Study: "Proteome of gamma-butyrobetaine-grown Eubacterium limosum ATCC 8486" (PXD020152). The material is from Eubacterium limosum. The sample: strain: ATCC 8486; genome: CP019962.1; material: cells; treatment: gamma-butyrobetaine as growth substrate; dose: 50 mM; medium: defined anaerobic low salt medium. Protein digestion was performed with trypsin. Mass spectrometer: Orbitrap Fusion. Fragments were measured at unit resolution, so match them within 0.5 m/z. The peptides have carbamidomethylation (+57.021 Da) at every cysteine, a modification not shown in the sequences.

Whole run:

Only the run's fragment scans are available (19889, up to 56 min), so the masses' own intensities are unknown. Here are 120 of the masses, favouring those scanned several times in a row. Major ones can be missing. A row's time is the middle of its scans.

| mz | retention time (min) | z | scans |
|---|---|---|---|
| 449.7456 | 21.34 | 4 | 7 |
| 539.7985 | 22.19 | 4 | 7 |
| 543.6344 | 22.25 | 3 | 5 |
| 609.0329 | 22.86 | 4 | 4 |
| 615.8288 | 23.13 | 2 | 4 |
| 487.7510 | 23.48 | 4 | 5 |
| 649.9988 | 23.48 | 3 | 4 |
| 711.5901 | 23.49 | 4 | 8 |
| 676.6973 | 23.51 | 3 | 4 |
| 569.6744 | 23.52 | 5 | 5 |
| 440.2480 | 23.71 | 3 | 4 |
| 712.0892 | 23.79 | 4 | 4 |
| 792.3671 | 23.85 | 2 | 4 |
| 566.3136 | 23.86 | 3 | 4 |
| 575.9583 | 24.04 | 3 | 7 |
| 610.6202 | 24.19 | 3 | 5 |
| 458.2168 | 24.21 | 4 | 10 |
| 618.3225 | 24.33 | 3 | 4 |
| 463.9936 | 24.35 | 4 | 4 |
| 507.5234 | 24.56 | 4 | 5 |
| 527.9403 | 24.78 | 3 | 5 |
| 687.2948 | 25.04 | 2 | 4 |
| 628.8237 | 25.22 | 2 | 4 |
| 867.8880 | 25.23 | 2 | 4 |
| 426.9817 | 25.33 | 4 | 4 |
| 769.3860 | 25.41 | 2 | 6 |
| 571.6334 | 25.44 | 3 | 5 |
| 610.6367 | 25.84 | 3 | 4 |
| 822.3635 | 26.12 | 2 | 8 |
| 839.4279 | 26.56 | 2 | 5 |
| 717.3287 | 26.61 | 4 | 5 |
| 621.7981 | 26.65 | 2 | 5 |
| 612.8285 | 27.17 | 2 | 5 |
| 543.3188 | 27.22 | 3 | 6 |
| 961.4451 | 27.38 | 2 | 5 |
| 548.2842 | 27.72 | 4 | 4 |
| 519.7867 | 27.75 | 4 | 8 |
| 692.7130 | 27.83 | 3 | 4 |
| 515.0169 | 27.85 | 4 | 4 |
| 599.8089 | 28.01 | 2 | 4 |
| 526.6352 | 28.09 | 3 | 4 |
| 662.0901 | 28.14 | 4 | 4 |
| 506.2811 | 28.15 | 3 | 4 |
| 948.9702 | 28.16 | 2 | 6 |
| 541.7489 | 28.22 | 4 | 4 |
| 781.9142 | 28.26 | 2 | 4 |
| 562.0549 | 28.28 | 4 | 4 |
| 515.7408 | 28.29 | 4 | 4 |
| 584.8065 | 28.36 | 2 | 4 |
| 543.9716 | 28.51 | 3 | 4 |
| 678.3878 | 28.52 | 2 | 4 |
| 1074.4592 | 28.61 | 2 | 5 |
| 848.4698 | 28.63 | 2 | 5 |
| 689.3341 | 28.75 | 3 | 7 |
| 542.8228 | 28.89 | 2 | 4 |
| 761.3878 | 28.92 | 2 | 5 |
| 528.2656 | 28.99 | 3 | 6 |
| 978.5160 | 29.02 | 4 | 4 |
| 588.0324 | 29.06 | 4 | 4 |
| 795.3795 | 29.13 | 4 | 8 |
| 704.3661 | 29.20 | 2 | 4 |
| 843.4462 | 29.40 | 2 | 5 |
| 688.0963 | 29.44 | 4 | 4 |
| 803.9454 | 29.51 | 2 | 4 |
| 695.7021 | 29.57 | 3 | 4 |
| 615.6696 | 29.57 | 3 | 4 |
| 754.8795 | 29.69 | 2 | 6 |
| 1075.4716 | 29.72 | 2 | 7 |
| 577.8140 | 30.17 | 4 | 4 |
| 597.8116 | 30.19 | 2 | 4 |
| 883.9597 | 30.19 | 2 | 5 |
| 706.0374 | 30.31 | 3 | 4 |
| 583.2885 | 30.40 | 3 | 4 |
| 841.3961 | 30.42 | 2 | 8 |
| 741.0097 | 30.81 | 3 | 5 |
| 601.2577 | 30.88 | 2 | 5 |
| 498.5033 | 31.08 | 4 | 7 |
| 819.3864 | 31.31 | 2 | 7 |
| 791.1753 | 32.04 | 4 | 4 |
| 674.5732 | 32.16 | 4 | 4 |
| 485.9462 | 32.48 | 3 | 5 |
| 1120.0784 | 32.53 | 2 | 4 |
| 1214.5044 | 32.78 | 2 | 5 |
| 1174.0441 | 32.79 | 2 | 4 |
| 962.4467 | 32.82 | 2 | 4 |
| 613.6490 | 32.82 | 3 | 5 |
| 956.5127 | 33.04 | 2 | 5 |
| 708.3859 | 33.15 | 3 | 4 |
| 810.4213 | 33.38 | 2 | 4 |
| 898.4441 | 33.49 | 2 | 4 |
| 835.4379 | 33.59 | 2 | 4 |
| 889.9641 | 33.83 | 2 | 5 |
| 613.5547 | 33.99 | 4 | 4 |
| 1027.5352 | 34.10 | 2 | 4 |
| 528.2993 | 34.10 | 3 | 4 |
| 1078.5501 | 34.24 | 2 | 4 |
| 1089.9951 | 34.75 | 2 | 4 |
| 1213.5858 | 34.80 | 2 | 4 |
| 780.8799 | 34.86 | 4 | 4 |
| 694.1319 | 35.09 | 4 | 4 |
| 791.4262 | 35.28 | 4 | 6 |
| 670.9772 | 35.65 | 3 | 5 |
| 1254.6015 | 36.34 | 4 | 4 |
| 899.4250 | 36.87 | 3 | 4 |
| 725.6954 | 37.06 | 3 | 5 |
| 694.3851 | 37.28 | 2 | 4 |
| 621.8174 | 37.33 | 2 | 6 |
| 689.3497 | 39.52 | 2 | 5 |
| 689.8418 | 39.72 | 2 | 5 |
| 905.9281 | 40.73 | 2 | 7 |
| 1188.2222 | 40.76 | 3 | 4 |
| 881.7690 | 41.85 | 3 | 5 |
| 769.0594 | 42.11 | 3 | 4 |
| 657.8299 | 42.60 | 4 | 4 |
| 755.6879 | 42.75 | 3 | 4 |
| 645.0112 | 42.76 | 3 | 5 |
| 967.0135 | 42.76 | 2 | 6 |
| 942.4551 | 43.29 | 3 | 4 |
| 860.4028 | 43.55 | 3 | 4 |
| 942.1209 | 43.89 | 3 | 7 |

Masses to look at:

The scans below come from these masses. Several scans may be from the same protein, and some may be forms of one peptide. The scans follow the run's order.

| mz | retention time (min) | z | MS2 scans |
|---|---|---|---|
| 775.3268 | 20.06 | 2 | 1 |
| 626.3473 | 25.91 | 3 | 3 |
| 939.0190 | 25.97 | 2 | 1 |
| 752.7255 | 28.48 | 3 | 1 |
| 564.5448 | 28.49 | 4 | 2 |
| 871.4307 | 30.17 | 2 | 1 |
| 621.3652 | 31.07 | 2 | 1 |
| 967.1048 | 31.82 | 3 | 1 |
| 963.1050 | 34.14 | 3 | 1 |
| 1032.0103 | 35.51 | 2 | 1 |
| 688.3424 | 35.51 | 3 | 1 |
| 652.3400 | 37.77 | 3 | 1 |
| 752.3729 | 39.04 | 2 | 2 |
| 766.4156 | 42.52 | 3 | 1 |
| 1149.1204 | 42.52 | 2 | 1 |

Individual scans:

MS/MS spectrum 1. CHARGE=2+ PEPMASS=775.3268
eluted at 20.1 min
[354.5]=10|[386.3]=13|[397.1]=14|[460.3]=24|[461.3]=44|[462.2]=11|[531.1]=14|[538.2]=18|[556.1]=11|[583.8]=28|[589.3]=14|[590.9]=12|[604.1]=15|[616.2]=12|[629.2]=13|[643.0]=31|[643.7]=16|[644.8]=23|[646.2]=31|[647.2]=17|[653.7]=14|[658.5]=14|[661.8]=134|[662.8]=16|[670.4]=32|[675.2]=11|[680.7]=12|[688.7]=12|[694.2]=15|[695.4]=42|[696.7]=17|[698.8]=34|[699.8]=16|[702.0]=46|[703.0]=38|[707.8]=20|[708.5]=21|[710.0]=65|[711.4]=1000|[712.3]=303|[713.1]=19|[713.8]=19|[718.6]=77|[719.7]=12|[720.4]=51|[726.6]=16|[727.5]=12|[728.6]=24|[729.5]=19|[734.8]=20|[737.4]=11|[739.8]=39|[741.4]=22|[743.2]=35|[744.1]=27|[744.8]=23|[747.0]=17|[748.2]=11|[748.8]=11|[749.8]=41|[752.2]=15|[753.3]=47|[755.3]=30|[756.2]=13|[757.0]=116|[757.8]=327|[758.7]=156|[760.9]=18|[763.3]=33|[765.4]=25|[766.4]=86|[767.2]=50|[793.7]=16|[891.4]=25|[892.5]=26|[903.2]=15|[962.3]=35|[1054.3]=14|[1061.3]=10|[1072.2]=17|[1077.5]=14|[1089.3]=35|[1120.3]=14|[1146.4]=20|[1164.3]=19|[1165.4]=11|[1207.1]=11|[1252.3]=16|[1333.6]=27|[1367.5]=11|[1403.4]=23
Peaks accounted for: 461.3 is y4 | 891.4 is y8 | 711.4 is y13 2+ | 1089.3 is b11 | 757.0 is b8-NH3 | 766.4 is precursor-H2O 2+ | 462.2 is y4 M+1
Leading candidate: GAPCSDADESVN(deam)QAK
Assignment confidence: favoured, 65%
Alternative assignments: GAPCSDADESVNQ(deam)AK (outside chance, 30%)

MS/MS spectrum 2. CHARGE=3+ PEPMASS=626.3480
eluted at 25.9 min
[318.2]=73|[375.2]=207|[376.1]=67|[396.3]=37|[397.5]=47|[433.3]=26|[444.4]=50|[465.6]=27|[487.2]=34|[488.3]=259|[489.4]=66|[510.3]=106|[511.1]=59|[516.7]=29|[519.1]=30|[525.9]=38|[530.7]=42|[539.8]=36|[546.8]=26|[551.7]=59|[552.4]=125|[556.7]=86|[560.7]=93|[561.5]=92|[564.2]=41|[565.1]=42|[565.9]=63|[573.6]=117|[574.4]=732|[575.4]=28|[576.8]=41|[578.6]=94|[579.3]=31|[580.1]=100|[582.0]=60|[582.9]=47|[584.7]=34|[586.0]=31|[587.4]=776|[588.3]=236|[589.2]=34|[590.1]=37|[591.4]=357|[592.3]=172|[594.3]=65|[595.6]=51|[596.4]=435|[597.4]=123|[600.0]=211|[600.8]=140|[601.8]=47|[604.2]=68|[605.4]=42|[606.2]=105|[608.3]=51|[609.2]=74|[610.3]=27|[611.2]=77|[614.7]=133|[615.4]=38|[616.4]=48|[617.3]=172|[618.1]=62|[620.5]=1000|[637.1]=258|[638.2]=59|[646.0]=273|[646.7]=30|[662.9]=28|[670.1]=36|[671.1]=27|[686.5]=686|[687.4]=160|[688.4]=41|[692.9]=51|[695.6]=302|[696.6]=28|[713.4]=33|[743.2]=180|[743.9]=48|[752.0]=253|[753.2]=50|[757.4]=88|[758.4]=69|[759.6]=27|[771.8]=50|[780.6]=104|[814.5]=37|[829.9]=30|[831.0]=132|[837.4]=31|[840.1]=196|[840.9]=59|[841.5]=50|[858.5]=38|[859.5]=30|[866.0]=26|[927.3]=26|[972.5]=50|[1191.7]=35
Peaks accounted for: 318.2 is y4 | 375.2 is y5 | 488.3 is y6 | 587.4 is y7 | 686.5 is y8 | 757.4 is y9 | 858.5 is y10 | 972.5 is y11 | 840.1 is y18 2+ | 608.3 is b6 | 510.3 is b10 2+ | 1191.7 is b12 | 596.4 is b12 2+ | 646.0 is b13 2+ | 695.6 is b14 2+ | 780.6 is b16 2+ | 831.0 is y18-H2O 2+ | 591.4 is b6-NH3 | 637.1 is b13-H2O 2+ | 743.2 is b15-H2O 2+ | 560.7 is b11 2+ or y18 3+ | 752.0 is b15 2+ or y16-H2O 2+ | 620.5 is precursor-H2O 3+ | 376.1 is y5 M+1 | 489.4 is y6 M+1 | 588.3 is y7 M+1 | 592.3 is b6-NH3 M+1
Leading candidate: VVGTHNPSLNTAVVIGGGGK
Assignment confidence: secure, 99%
Alternative assignments: none

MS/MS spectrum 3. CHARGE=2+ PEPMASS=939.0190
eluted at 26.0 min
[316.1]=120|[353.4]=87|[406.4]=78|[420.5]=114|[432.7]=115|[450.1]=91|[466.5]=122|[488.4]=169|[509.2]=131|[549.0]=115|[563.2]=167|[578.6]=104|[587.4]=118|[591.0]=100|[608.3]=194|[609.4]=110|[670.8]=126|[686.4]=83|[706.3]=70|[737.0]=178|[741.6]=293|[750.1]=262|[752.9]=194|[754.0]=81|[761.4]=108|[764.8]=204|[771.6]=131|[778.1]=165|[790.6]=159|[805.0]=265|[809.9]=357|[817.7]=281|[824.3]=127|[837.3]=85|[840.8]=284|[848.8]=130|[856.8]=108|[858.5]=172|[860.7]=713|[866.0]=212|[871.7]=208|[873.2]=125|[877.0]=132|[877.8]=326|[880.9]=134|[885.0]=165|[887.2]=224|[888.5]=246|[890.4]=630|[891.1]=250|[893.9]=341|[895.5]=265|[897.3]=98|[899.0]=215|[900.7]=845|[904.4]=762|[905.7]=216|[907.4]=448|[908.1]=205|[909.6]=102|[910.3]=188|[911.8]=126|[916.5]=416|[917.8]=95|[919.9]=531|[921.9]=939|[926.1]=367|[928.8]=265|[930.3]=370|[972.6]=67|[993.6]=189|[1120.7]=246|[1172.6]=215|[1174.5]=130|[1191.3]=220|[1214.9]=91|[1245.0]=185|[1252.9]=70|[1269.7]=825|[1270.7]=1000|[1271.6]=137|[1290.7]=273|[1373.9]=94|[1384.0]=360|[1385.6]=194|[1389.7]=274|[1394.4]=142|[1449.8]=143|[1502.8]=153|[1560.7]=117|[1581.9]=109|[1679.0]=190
Same neutral mass as scan 2, at another charge and at about the same time. Shared peaks include scan 2's b6, y6, y7, y8, y10 and y11.
Peaks accounted for: 488.4 is y6 | 587.4 is y7 | 686.4 is y8 | 858.5 is y10 | 972.6 is y11 | 1172.6 is y13 | 1269.7 is y14 | 1384.0 is y15 | 1679.0 is y18 | 608.3 is b6 | 905.7 is b9 | 1120.7 is b11 | 1290.7 is b13 | 1389.7 is b14 | 1502.8 is b15 | 1252.9 is y14-NH3 | 888.5 is b9-NH3 | 930.3 is precursor-H2O 2+
Leading candidate: VVGTHNPSLNTAVVIGGGGK
Assignment confidence: secure, 99%
Alternative assignments: none

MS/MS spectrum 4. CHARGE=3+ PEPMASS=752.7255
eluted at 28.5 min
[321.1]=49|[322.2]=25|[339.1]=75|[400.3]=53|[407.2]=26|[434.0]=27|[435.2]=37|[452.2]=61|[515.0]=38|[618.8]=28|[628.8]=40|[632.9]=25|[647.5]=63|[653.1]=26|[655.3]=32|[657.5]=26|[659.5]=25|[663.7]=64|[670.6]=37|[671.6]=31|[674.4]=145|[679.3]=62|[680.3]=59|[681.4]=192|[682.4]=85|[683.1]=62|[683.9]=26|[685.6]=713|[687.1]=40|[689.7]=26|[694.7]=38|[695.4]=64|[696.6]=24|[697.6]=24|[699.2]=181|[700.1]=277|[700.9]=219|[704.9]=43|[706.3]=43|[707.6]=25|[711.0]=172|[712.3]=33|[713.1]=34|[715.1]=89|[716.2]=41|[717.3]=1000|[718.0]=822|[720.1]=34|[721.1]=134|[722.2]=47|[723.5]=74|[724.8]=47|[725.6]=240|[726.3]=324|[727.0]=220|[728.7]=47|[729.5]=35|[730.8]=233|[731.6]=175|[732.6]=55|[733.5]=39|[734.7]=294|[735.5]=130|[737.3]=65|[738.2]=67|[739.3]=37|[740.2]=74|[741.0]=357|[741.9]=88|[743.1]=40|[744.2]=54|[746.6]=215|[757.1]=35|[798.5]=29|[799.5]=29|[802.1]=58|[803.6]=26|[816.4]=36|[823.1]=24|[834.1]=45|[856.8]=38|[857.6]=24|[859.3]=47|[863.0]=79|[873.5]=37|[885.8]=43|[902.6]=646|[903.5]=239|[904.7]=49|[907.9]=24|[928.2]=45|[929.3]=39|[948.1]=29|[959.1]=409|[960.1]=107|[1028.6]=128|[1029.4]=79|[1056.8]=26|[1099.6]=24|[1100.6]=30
Peaks accounted for: 400.3 is y3 | 1028.6 is y9 | 1099.6 is y10 | 902.6 is y16 2+ | 959.1 is y17 2+ | 685.6 is y18 3+ | 339.1 is b3 | 452.2 is b4 | 816.4 is b7 | 741.0 is b14-H2O 2+ | 746.6 is precursor-H2O 3+ | 1029.4 is y9 M+1
Leading candidate: SNHISNYINLAGTLNQDKPR picked at isotope +1
Assignment confidence: secure, 99%
Alternative assignments: none

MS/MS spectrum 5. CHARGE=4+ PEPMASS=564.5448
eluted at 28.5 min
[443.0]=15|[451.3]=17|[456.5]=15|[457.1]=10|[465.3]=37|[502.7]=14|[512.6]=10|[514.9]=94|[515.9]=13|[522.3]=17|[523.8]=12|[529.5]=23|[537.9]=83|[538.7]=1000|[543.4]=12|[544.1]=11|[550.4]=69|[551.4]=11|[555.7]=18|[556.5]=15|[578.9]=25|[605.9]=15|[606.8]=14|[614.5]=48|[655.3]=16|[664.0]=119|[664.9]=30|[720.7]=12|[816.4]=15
Peaks accounted for: 514.9 is y9 2+ | 550.4 is y10 2+ | 664.0 is y12 2+ | 465.3 is b8 2+ | 578.9 is b10 2+ | 614.5 is b11 2+
Leading candidate: SNHISNYINLAGTLNQDKPR
Assignment confidence: probable, 90%
Alternative assignments: none

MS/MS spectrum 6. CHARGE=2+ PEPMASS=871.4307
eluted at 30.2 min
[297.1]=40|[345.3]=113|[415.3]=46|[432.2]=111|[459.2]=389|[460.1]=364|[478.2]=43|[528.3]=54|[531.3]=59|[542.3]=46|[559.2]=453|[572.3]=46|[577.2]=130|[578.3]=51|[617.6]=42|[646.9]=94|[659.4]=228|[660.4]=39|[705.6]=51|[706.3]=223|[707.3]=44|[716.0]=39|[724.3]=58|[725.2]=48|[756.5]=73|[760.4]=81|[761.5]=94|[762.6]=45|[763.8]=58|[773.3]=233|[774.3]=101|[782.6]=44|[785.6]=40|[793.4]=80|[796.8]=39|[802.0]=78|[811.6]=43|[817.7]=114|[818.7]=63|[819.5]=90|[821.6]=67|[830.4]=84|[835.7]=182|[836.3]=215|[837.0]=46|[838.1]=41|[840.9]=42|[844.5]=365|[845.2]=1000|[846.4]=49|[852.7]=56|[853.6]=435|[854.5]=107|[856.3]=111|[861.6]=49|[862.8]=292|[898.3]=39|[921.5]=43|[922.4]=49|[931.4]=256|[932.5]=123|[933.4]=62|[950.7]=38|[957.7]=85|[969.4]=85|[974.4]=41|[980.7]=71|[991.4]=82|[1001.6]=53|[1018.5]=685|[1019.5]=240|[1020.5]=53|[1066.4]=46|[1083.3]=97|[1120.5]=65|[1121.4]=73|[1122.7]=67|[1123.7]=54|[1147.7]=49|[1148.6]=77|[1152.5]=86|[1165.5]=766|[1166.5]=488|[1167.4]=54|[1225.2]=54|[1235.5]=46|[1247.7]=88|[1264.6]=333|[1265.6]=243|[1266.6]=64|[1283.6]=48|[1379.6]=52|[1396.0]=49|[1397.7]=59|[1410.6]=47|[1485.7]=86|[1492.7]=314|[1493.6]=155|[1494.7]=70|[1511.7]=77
Peaks accounted for: 345.3 is y3 | 459.2 is y4 | 572.3 is y5 | 659.4 is y6 | 773.3 is y7 | 844.5 is y8 | 931.4 is y9 | 1018.5 is y10 | 1165.5 is y11 | 1264.6 is y12 | 478.2 is b4 | 577.2 is b5 | 724.3 is b6 | 898.3 is b8 | 969.4 is b9 | 1083.3 is b10 | 1283.6 is b12 | 1397.7 is b13 | 1001.6 is y10-NH3 | 1147.7 is y11-H2O | 1148.6 is y11-NH3 | 1247.7 is y12-NH3 | 1410.6 is y13-NH3 | 297.1 is b3-H2O | 559.2 is b5-H2O | 706.3 is b6-H2O | 793.4 is b7-H2O | 1066.4 is b10-NH3 | 1152.5 is b11-H2O | 1379.6 is b13-H2O | 1492.7 is b14-H2O | 578.3 is b5 M+1 | 660.4 is y6 M+1 | 774.3 is y7 M+1 | 932.5 is y9 M+1 | 1019.5 is y10 M+1 | 1166.5 is y11 M+1
Leading candidate: EQGYVFSSANSINIGR
Assignment confidence: secure, 99%
Alternative assignments: none

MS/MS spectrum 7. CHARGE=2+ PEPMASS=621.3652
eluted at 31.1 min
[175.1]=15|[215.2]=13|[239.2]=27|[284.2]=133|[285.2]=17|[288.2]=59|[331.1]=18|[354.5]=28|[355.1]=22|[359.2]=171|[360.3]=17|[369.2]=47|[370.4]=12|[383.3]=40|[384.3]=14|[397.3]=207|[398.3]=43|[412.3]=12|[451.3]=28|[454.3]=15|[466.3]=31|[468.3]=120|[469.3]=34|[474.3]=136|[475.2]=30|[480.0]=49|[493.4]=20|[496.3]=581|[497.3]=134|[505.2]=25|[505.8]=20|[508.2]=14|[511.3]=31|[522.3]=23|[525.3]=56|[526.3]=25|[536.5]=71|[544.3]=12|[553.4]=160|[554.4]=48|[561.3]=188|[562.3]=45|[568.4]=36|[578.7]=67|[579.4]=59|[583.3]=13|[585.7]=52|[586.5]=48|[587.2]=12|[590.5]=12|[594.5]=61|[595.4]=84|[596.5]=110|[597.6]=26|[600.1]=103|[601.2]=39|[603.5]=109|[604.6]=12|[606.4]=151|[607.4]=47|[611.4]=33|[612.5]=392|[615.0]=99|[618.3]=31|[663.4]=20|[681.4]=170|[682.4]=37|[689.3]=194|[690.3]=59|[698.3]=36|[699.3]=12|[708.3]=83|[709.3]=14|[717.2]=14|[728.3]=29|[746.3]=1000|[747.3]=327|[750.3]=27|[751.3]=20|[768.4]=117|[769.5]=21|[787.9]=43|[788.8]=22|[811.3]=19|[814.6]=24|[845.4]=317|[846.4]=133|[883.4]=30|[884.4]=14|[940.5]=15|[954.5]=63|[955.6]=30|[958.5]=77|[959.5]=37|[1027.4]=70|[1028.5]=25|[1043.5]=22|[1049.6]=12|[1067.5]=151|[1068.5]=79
Peaks accounted for: 175.1 is y1 | 288.2 is y2 | 359.2 is y3 | 474.3 is y4 | 561.3 is y5 | 618.3 is y6 | 689.3 is y7 | 746.3 is y8 | 845.4 is y9 | 958.5 is y10 | 284.2 is b3 | 397.3 is b4 | 496.3 is b5 | 553.4 is b6 | 681.4 is b8 | 768.4 is b9 | 954.5 is b11 | 1067.5 is b12 | 728.3 is y8-H2O | 606.4 is b7-H2O | 369.2 is a4 | 468.3 is a5 | 525.3 is a6 | 612.5 is precursor-H2O 2+ | 360.3 is y3 M+1 | 398.3 is b4 M+1 | 475.2 is y4 M+1 | 497.3 is b5 M+1 | 554.4 is b6 M+1 | 562.3 is y5 M+1 | 607.4 is b7-H2O M+1 | 682.4 is b8 M+1 | 690.3 is y7 M+1 | 747.3 is y8 M+1 | 769.5 is b9 M+1 | 846.4 is y9 M+1 | 955.6 is b11 M+1 | 959.5 is y10 M+1 | 1068.5 is b12 M+1
Leading candidate: GLLLVGAGSDAIR
Assignment confidence: secure, 99%
Alternative assignments: none

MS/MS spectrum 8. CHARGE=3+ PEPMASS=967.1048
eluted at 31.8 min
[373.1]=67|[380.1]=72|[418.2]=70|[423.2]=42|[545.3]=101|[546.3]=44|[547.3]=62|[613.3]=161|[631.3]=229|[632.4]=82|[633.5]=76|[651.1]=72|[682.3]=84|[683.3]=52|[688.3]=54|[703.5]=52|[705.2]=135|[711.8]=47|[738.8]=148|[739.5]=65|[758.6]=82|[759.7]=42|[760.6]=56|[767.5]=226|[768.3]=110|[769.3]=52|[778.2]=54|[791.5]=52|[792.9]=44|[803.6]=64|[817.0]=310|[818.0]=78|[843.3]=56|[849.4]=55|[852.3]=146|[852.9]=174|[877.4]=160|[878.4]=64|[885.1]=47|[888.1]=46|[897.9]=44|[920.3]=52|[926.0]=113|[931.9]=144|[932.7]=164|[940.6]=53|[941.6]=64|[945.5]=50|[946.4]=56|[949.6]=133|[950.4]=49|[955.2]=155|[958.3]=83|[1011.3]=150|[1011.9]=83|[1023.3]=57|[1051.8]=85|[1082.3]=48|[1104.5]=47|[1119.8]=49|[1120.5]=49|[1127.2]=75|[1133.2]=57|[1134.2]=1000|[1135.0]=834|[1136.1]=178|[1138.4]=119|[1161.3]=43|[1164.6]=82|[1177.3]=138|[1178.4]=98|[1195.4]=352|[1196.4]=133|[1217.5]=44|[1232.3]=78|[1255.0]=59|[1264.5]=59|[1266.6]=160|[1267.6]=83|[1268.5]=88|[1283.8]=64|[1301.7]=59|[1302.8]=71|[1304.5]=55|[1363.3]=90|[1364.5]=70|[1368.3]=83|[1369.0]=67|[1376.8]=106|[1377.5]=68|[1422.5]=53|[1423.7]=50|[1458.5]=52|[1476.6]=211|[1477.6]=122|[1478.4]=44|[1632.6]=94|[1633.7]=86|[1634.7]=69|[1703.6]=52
Peaks accounted for: 418.2 is y4 | 877.4 is y8 | 1138.4 is y10 | 1195.4 is y11 | 1266.6 is y12 | 711.8 is y14 2+ | 897.9 is y17 2+ | 373.1 is b3 | 1104.5 is b10 | 1264.5 is b11 | 682.3 is b12 2+ | 1476.6 is b13 | 738.8 is b13 2+ | 767.5 is b14 2+ | 1632.6 is b15 | 817.0 is b15 2+ | 1703.6 is b16 | 852.9 is b16 2+ | 1011.3 is b19 2+ | 1177.3 is b22 2+ | 1120.5 is y10-H2O | 843.3 is b16-H2O 2+ | 1376.8 is b26 2+ or y26-H2O 2+ | 878.4 is y8 M+1 | 1196.4 is y11 M+1 | 1267.6 is y12 M+1 | 1477.6 is b13 M+1 | 1633.7 is b15 M+1
Leading candidate: QMLTQDGDNTCVIGVAGNFDDTQN(deam)GVK picked at isotope +1
Assignment confidence: probable, 85%
Alternative assignments: none of these (outside chance, 15%)

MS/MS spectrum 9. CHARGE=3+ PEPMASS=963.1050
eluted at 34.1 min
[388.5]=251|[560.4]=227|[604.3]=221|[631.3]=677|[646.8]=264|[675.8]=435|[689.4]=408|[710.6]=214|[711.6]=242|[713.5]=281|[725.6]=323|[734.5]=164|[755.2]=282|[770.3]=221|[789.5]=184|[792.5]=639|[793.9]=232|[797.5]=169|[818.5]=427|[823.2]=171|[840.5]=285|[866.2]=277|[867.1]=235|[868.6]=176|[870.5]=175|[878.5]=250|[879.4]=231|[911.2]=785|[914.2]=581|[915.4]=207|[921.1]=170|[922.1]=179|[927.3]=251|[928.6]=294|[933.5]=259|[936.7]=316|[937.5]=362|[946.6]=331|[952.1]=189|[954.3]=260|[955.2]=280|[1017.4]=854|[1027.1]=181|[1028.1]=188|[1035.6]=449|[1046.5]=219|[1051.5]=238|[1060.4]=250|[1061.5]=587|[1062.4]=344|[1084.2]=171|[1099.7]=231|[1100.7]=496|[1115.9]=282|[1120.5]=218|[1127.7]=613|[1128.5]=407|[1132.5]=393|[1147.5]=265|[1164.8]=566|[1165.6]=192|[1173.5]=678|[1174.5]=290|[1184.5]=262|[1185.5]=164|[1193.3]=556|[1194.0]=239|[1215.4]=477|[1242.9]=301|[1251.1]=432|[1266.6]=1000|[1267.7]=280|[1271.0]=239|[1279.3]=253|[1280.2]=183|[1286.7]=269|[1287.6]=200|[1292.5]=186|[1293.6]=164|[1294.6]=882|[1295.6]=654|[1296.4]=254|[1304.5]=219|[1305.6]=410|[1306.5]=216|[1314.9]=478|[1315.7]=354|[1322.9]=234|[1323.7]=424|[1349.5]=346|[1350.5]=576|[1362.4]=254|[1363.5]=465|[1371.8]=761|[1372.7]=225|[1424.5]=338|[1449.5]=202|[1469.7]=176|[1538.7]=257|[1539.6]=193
Peaks accounted for: 560.4 is y6 | 689.4 is y7 | 818.5 is y8 | 1061.5 is y10 | 1132.5 is y11 | 1292.5 is y12 | 646.8 is y12 2+ | 1349.5 is y13 | 675.8 is y13 2+ | 792.5 is y15 2+ | 866.2 is y16 2+ | 1127.7 is y21 2+ | 1193.3 is y22 2+ | 1266.6 is y23 2+ | 1304.5 is b11 | 734.5 is b12 2+ | 1538.7 is b13 | 770.3 is b13 2+ | 878.5 is b15 2+ | 914.2 is b16 2+ | 1035.6 is b18 2+ | 1164.8 is b20 2+ | 1215.4 is b21 2+ | 1279.3 is b23 2+ | 1314.9 is b24 2+ | 1062.4 is y10 M+1 | 1293.6 is y12 M+1 | 1539.6 is b13 M+1
Leading candidate: ELLFMGDDHVFYAGCANEEETAGAIK
Assignment confidence: secure, 99%
Alternative assignments: none

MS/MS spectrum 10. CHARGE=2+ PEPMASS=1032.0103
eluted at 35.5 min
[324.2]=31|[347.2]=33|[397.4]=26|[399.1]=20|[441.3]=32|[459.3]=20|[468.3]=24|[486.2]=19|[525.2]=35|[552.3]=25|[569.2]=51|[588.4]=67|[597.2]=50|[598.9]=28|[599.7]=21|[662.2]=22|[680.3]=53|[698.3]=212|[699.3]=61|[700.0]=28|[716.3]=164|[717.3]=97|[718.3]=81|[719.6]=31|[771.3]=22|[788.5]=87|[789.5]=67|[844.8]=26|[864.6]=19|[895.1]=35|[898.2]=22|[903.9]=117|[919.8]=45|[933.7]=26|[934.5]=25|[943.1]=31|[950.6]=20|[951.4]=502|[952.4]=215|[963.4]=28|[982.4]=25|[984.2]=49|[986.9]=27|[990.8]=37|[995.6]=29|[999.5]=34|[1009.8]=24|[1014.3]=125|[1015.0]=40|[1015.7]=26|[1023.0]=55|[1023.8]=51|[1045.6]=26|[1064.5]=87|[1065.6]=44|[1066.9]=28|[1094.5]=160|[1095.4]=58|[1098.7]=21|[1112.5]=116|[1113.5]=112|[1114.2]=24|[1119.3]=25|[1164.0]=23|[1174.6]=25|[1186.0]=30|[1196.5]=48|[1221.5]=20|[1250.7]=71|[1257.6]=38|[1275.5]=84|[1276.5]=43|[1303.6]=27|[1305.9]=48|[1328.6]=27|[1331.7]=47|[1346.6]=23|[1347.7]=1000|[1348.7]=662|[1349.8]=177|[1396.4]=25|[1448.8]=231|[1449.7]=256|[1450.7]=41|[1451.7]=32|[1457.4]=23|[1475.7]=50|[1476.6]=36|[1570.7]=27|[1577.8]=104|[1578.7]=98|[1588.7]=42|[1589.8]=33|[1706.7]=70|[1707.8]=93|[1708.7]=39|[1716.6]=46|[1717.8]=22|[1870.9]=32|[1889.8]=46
Peaks accounted for: 347.2 is y3 | 588.4 is y5 | 717.3 is y6 | 788.5 is y7 | 951.4 is y8 | 1064.5 is y9 | 1250.7 is y10 | 1347.7 is y11 | 1448.8 is y12 | 1577.8 is y13 | 903.9 is y15 2+ | 486.2 is b5 | 716.3 is b7 | 999.5 is b9 | 1112.5 is b10 | 1275.5 is b11 | 1346.6 is b12 | 1475.7 is b13 | 1588.7 is b14 | 771.3 is y7-NH3 | 468.3 is b5-H2O | 597.2 is b6-H2O | 698.3 is b7-H2O | 1094.5 is b10-H2O | 1257.6 is b11-H2O | 1328.6 is b12-H2O | 1570.7 is b14-H2O | 1870.9 is b17-H2O | 1023.0 is precursor-H2O 2+ | 952.4 is y8 M+1 | 1065.6 is y9 M+1 | 1095.4 is b10-H2O M+1 | 1276.5 is b11 M+1 | 1348.7 is y11 M+1 | 1449.7 is y12 M+1 | 1476.6 is b13 M+1 | 1578.7 is y13 M+1 | 1589.8 is b14 M+1
Leading candidate: EGAVEETPWIYAELQTAR
Assignment confidence: secure, 99%
Alternative assignments: none

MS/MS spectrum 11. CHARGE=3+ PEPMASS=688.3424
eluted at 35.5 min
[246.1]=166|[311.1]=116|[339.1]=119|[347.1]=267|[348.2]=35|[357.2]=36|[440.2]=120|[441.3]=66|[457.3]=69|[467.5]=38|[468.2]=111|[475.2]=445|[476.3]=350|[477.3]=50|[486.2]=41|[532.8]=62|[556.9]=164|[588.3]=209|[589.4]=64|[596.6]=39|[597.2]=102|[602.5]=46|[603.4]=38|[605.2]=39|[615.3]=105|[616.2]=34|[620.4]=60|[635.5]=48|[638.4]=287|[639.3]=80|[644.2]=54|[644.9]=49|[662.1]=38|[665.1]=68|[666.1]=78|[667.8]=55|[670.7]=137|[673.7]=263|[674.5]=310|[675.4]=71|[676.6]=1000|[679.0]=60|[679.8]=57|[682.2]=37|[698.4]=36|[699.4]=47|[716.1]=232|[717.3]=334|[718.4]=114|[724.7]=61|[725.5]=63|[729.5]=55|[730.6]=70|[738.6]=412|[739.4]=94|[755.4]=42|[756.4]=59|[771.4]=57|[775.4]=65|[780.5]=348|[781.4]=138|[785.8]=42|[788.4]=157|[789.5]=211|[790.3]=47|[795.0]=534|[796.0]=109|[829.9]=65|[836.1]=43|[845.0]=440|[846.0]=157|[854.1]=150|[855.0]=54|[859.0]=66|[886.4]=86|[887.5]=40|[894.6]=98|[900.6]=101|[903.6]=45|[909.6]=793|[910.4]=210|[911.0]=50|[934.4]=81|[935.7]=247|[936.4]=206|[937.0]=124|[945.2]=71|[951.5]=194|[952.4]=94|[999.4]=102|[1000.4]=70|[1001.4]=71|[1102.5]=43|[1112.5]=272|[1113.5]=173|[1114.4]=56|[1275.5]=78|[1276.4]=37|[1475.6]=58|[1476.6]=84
The same neutral mass as scan 10, in a different charge state and at about the same time. Recurring here: scan 10's b11, b13, y3, y5, y6, y7, y8 and y15 2+.
Peaks accounted for: 246.1 is y2 | 347.1 is y3 | 475.2 is y4 | 588.3 is y5 | 717.3 is y6 | 788.4 is y7 | 951.5 is y8 | 532.8 is y9 2+ | 674.5 is y11 2+ | 724.7 is y12 2+ | 789.5 is y13 2+ | 854.1 is y14 2+ | 903.6 is y15 2+ | 357.2 is b4 | 486.2 is b5 | 615.3 is b6 | 999.4 is b9 | 1112.5 is b10 | 556.9 is b10 2+ | 1275.5 is b11 | 638.4 is b11 2+ | 673.7 is b12 2+ | 1475.6 is b13 | 738.6 is b13 2+ | 795.0 is b14 2+ | 859.0 is b15 2+ | 909.6 is b16 2+ | 457.3 is y4-H2O | 934.4 is y8-NH3 | 780.5 is y13-H2O 2+ | 845.0 is y14-H2O 2+ | 894.6 is y15-H2O 2+ | 339.1 is b4-H2O | 468.2 is b5-H2O | 597.2 is b6-H2O | 785.8 is b14-H2O 2+ | 900.6 is b16-H2O 2+ | 589.4 is y5 M+1 | 616.2 is b6 M+1 | 718.4 is y6 M+1 | 952.4 is y8 M+1 | 1000.4 is b9 M+1 | 1113.5 is b10 M+1 | 1276.4 is b11 M+1
Leading candidate: EGAVEETPWIYAELQTAR
Assignment confidence: secure, 99%
Alternative assignments: none

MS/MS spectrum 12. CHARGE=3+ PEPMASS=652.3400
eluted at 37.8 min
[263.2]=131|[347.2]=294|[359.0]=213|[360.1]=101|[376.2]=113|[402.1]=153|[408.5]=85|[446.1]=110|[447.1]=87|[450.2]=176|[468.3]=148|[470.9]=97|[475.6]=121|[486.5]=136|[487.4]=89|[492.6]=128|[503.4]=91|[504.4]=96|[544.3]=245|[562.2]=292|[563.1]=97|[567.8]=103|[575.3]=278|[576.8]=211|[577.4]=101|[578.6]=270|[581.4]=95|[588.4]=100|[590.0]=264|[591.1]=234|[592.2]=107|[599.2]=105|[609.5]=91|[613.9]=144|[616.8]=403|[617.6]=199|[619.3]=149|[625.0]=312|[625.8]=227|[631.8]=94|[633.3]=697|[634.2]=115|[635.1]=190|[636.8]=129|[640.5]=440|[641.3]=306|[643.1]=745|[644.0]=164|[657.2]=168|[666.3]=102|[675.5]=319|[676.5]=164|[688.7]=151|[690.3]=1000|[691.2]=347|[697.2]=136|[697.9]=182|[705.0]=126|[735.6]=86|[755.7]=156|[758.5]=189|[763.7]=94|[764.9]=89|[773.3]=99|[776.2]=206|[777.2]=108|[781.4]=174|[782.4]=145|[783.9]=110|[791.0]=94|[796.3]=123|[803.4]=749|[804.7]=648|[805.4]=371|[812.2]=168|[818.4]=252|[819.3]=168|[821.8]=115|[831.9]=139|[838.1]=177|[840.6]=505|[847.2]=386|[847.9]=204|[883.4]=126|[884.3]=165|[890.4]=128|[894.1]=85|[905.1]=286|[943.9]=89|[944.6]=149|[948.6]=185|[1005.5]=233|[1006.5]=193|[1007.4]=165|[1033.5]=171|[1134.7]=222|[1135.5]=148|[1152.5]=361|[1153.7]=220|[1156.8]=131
Peaks accounted for: 347.2 is y3 | 575.3 is y5 | 690.3 is y6 | 803.4 is y7 | 504.4 is y9 2+ | 640.5 is y12 2+ | 847.2 is y16 2+ | 263.2 is b2 | 376.2 is b3 | 675.5 is b6 | 1005.5 is b10 | 503.4 is b10 2+ | 1152.5 is b11 | 576.8 is b11 2+ | 633.3 is b12 2+ | 755.7 is b14 2+ | 804.7 is b15 2+ | 840.6 is b16 2+ | 905.1 is b17 2+ | 544.3 is b5-H2O | 758.5 is b7-H2O | 676.5 is b6 M+1 | 691.2 is y6 M+1 | 1153.7 is b11 M+1
Leading candidate: YVLSVITGDGFLDEVAEK
Assignment confidence: secure, 99%
Alternative assignments: none

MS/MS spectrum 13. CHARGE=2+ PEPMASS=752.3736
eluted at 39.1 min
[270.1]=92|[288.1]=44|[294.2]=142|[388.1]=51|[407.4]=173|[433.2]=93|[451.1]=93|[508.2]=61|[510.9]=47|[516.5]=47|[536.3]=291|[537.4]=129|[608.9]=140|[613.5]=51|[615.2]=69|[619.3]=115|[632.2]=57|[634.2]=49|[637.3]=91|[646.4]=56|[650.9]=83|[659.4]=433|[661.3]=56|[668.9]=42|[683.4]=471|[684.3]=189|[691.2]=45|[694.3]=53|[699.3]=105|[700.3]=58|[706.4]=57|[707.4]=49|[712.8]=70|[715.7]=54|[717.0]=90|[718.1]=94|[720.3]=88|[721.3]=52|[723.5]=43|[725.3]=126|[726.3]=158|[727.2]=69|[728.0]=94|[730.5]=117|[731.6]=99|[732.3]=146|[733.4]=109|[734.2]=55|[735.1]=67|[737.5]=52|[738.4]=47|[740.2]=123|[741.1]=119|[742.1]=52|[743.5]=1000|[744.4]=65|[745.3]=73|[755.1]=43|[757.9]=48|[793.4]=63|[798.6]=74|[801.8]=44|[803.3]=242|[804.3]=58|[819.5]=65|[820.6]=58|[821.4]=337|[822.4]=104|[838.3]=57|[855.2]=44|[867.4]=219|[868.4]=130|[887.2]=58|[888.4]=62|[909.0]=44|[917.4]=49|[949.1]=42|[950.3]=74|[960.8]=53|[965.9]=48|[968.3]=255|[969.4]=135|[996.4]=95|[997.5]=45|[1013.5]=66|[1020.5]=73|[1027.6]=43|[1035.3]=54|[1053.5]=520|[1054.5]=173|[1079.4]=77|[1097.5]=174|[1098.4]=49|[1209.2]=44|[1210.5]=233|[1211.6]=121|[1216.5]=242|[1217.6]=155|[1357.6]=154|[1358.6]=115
Peaks accounted for: 294.2 is y2 | 407.4 is y3 | 536.3 is y4 | 683.4 is y5 | 867.4 is y7 | 996.4 is y8 | 1053.5 is y9 | 1216.5 is y10 | 608.9 is y10 2+ | 659.4 is y11 2+ | 288.1 is b3 | 451.1 is b4 | 508.2 is b5 | 637.3 is b6 | 821.4 is b8 | 968.3 is b9 | 1097.5 is b10 | 1210.5 is b11 | 1357.6 is b12 | 270.1 is b3-H2O | 433.2 is b4-H2O | 619.3 is b6-H2O | 732.3 is b7-H2O | 803.3 is b8-H2O | 950.3 is b9-H2O | 1079.4 is b10-H2O | 743.5 is precursor-H2O 2+ | 537.4 is y4 M+1 | 684.3 is y5 M+1 | 804.3 is b8-H2O M+1 | 822.4 is b8 M+1 | 868.4 is y7 M+1 | 969.4 is b9 M+1 | 997.5 is y8 M+1 | 1054.5 is y9 M+1 | 1098.4 is b10 M+1 | 1211.6 is b11 M+1 | 1217.6 is y10 M+1 | 1358.6 is b12 M+1
Leading candidate: DATYGELAFEIFK
Assignment confidence: secure, 99%
Alternative assignments: none

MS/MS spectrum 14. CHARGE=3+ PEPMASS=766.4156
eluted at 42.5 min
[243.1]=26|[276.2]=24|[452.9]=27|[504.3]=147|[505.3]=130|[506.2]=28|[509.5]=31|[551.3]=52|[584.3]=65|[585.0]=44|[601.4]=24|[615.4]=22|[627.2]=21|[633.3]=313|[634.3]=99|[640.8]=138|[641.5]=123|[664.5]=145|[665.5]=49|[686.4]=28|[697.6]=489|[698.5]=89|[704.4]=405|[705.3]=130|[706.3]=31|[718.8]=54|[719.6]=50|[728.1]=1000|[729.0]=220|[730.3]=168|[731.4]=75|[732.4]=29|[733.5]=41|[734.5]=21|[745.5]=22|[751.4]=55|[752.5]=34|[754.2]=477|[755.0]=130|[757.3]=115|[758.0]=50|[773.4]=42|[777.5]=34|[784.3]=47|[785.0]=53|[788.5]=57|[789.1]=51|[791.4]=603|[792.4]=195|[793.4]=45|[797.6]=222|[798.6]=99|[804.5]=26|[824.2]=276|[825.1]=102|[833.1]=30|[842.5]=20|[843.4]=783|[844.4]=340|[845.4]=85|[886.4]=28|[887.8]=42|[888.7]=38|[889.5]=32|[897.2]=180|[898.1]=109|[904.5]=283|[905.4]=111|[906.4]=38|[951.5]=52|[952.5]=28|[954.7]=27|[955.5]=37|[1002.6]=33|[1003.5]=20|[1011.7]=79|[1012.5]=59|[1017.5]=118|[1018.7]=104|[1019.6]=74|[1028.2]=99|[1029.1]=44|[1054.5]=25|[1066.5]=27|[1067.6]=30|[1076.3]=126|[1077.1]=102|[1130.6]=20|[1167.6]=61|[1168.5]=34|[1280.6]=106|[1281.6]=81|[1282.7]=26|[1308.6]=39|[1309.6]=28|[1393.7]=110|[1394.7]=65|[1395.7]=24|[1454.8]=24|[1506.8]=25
Peaks accounted for: 276.2 is y2 | 504.3 is y4 | 633.3 is y5 | 704.4 is y6 | 791.4 is y7 | 904.5 is y8 | 1017.5 is y9 | 1130.6 is y10 | 1454.8 is y13 | 728.1 is y13 2+ | 897.2 is y16 2+ | 954.7 is y17 2+ | 1028.2 is y18 2+ | 243.1 is b2 | 730.3 is b6 | 843.4 is b7 | 1054.5 is b9 | 1167.6 is b10 | 1280.6 is b11 | 640.8 is b11 2+ | 1393.7 is b12 | 697.6 is b12 2+ | 1506.8 is b13 | 754.2 is b13 2+ | 797.6 is b14 2+ | 833.1 is b15 2+ | 1011.7 is b18 2+ | 1076.3 is b19 2+ | 686.4 is y6-H2O | 773.4 is y7-H2O | 886.4 is y8-H2O | 788.5 is b14-H2O 2+ | 824.2 is b15-H2O 2+ | 634.3 is y5 M+1 | 705.3 is y6 M+1 | 731.4 is b6 M+1 | 792.4 is y7 M+1 | 844.4 is b7 M+1 | 905.4 is y8 M+1 | 1168.5 is b10 M+1 | 1281.6 is b11 M+1 | 1394.7 is b12 M+1
Leading candidate: IEFDPQLPNLLLLSAEDLEK
Assignment confidence: secure, 99%
Alternative assignments: none

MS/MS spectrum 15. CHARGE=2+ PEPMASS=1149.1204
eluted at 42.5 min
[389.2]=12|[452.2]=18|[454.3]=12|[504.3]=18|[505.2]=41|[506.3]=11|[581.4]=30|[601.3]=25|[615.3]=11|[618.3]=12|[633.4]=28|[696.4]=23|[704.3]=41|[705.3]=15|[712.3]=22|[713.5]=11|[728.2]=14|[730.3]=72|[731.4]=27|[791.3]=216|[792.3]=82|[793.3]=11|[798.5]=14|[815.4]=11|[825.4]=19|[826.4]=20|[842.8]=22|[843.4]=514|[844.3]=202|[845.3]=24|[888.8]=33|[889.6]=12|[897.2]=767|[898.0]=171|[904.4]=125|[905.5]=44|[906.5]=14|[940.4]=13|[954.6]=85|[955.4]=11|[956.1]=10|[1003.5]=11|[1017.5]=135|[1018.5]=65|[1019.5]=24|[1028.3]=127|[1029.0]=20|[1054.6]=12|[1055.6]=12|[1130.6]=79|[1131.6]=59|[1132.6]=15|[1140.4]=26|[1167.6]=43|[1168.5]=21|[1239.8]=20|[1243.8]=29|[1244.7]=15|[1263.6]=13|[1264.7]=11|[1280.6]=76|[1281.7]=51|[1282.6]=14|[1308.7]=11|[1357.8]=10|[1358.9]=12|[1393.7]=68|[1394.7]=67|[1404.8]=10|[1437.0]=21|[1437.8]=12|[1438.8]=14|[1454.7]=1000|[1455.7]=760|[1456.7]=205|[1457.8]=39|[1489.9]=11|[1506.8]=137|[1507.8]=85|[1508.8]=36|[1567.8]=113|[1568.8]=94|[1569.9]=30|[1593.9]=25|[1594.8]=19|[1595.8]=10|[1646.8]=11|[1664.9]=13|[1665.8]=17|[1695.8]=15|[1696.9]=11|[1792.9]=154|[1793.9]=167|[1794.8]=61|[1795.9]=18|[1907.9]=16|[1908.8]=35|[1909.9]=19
The same neutral mass as scan 14, in a different charge state and at about the same time. Shared peaks include scan 14's y7, y8, y9, y10, y13, y16 2+, y17 2+ and y18 2+.
Peaks accounted for: 389.2 is y3 | 633.4 is y5 | 704.3 is y6 | 791.3 is y7 | 904.4 is y8 | 1017.5 is y9 | 1130.6 is y10 | 1243.8 is y11 | 1454.7 is y13 | 1567.8 is y14 | 1792.9 is y16 | 897.2 is y16 2+ | 954.6 is y17 2+ | 1028.3 is y18 2+ | 505.2 is b4 | 730.3 is b6 | 843.4 is b7 | 1167.6 is b10 | 1280.6 is b11 | 1393.7 is b12 | 1506.8 is b13 | 1593.9 is b14 | 1908.8 is b17 | 712.3 is b6-H2O | 506.3 is b4 M+1 | 705.3 is y6 M+1 | 713.5 is b6-H2O M+1 | 731.4 is b6 M+1 | 792.3 is y7 M+1 | 844.3 is b7 M+1 | 905.5 is y8 M+1 | 1018.5 is y9 M+1 | 1131.6 is y10 M+1 | 1168.5 is b10 M+1 | 1244.7 is y11 M+1 | 1281.7 is b11 M+1 | 1394.7 is b12 M+1 | 1455.7 is y13 M+1 | 1507.8 is b13 M+1 | 1568.8 is y14 M+1 | 1594.8 is b14 M+1 | 1909.9 is b17 M+1
Leading candidate: IEFDPQLPNLLLLSAEDLEK
Assignment confidence: secure, 99%
Alternative assignments: none

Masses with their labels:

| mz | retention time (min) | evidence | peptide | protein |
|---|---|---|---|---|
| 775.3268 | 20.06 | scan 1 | GAPCSDADESVN(deam)QAK (site uncertain) | Toll/interleukin-1 receptor domain-containing protein (A0AAC9W2I4) |
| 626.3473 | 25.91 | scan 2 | VVGTHNPSLNTAVVIGGGGK | Fe/B12 periplasmic-binding domain-containing protein (A0AAC9QXW7) |
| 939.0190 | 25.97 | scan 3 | VVGTHNPSLNTAVVIGGGGK | Fe/B12 periplasmic-binding domain-containing protein (A0AAC9QXW7) |
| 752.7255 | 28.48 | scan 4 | SNHISNYINLAGTLNQDKPR picked at isotope +1 | Radical SAM protein (A0AAC9QXU8) |
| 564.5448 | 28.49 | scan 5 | SNHISNYINLAGTLNQDKPR | Radical SAM protein (A0AAC9QXU8) |
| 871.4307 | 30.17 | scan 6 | EQGYVFSSANSINIGR | Threonine synthase (A0AAC9W3S3) |
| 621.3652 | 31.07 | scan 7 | GLLLVGAGSDAIR | argD |
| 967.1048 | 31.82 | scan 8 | QMLTQDGDNTCVIGVAGNFDDTQN(deam)GVK picked at isotope +1 | Threonine synthase (A0AAC9W3S3) |
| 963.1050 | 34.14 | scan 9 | ELLFMGDDHVFYAGCANEEETAGAIK | Threonine synthase (A0AAC9W3S3) |
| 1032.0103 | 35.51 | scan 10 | EGAVEETPWIYAELQTAR | Toll/interleukin-1 receptor domain-containing protein (A0AAC9W2I4) |
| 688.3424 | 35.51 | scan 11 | EGAVEETPWIYAELQTAR | Toll/interleukin-1 receptor domain-containing protein (A0AAC9W2I4) |
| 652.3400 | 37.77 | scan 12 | YVLSVITGDGFLDEVAEK | argD |
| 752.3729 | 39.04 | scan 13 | DATYGELAFEIFK | Threonine synthase (A0AAC9W3S3) |
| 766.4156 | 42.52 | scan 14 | IEFDPQLPNLLLLSAEDLEK | Toll/interleukin-1 receptor domain-containing protein (A0AAC9W2I4) |
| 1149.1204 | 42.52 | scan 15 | IEFDPQLPNLLLLSAEDLEK | Toll/interleukin-1 receptor domain-containing protein (A0AAC9W2I4) |

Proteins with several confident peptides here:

- Scans 1, 10, 11, 14 and 15: 3 peptides of Toll/interleukin-1 receptor domain-containing protein (B2M23_09290, A0AAC9W2I4). These scans cover residues 20-34, 146-163 and 188-207 of its 233 residues.
- Scans 6, 8, 9 and 13: 4 peptides of Threonine synthase (B2M23_13930, A0AAC9W3S3). These scans cover residues 49-61, 179-205, 219-234 and 363-388 of its 500 residues.
- Scans 7 and 12: 2 peptides of Acetylornithine aminotransferase (argD, A0AAC9QX44). These scans cover residues 295-312 and 359-371 of its 394 residues.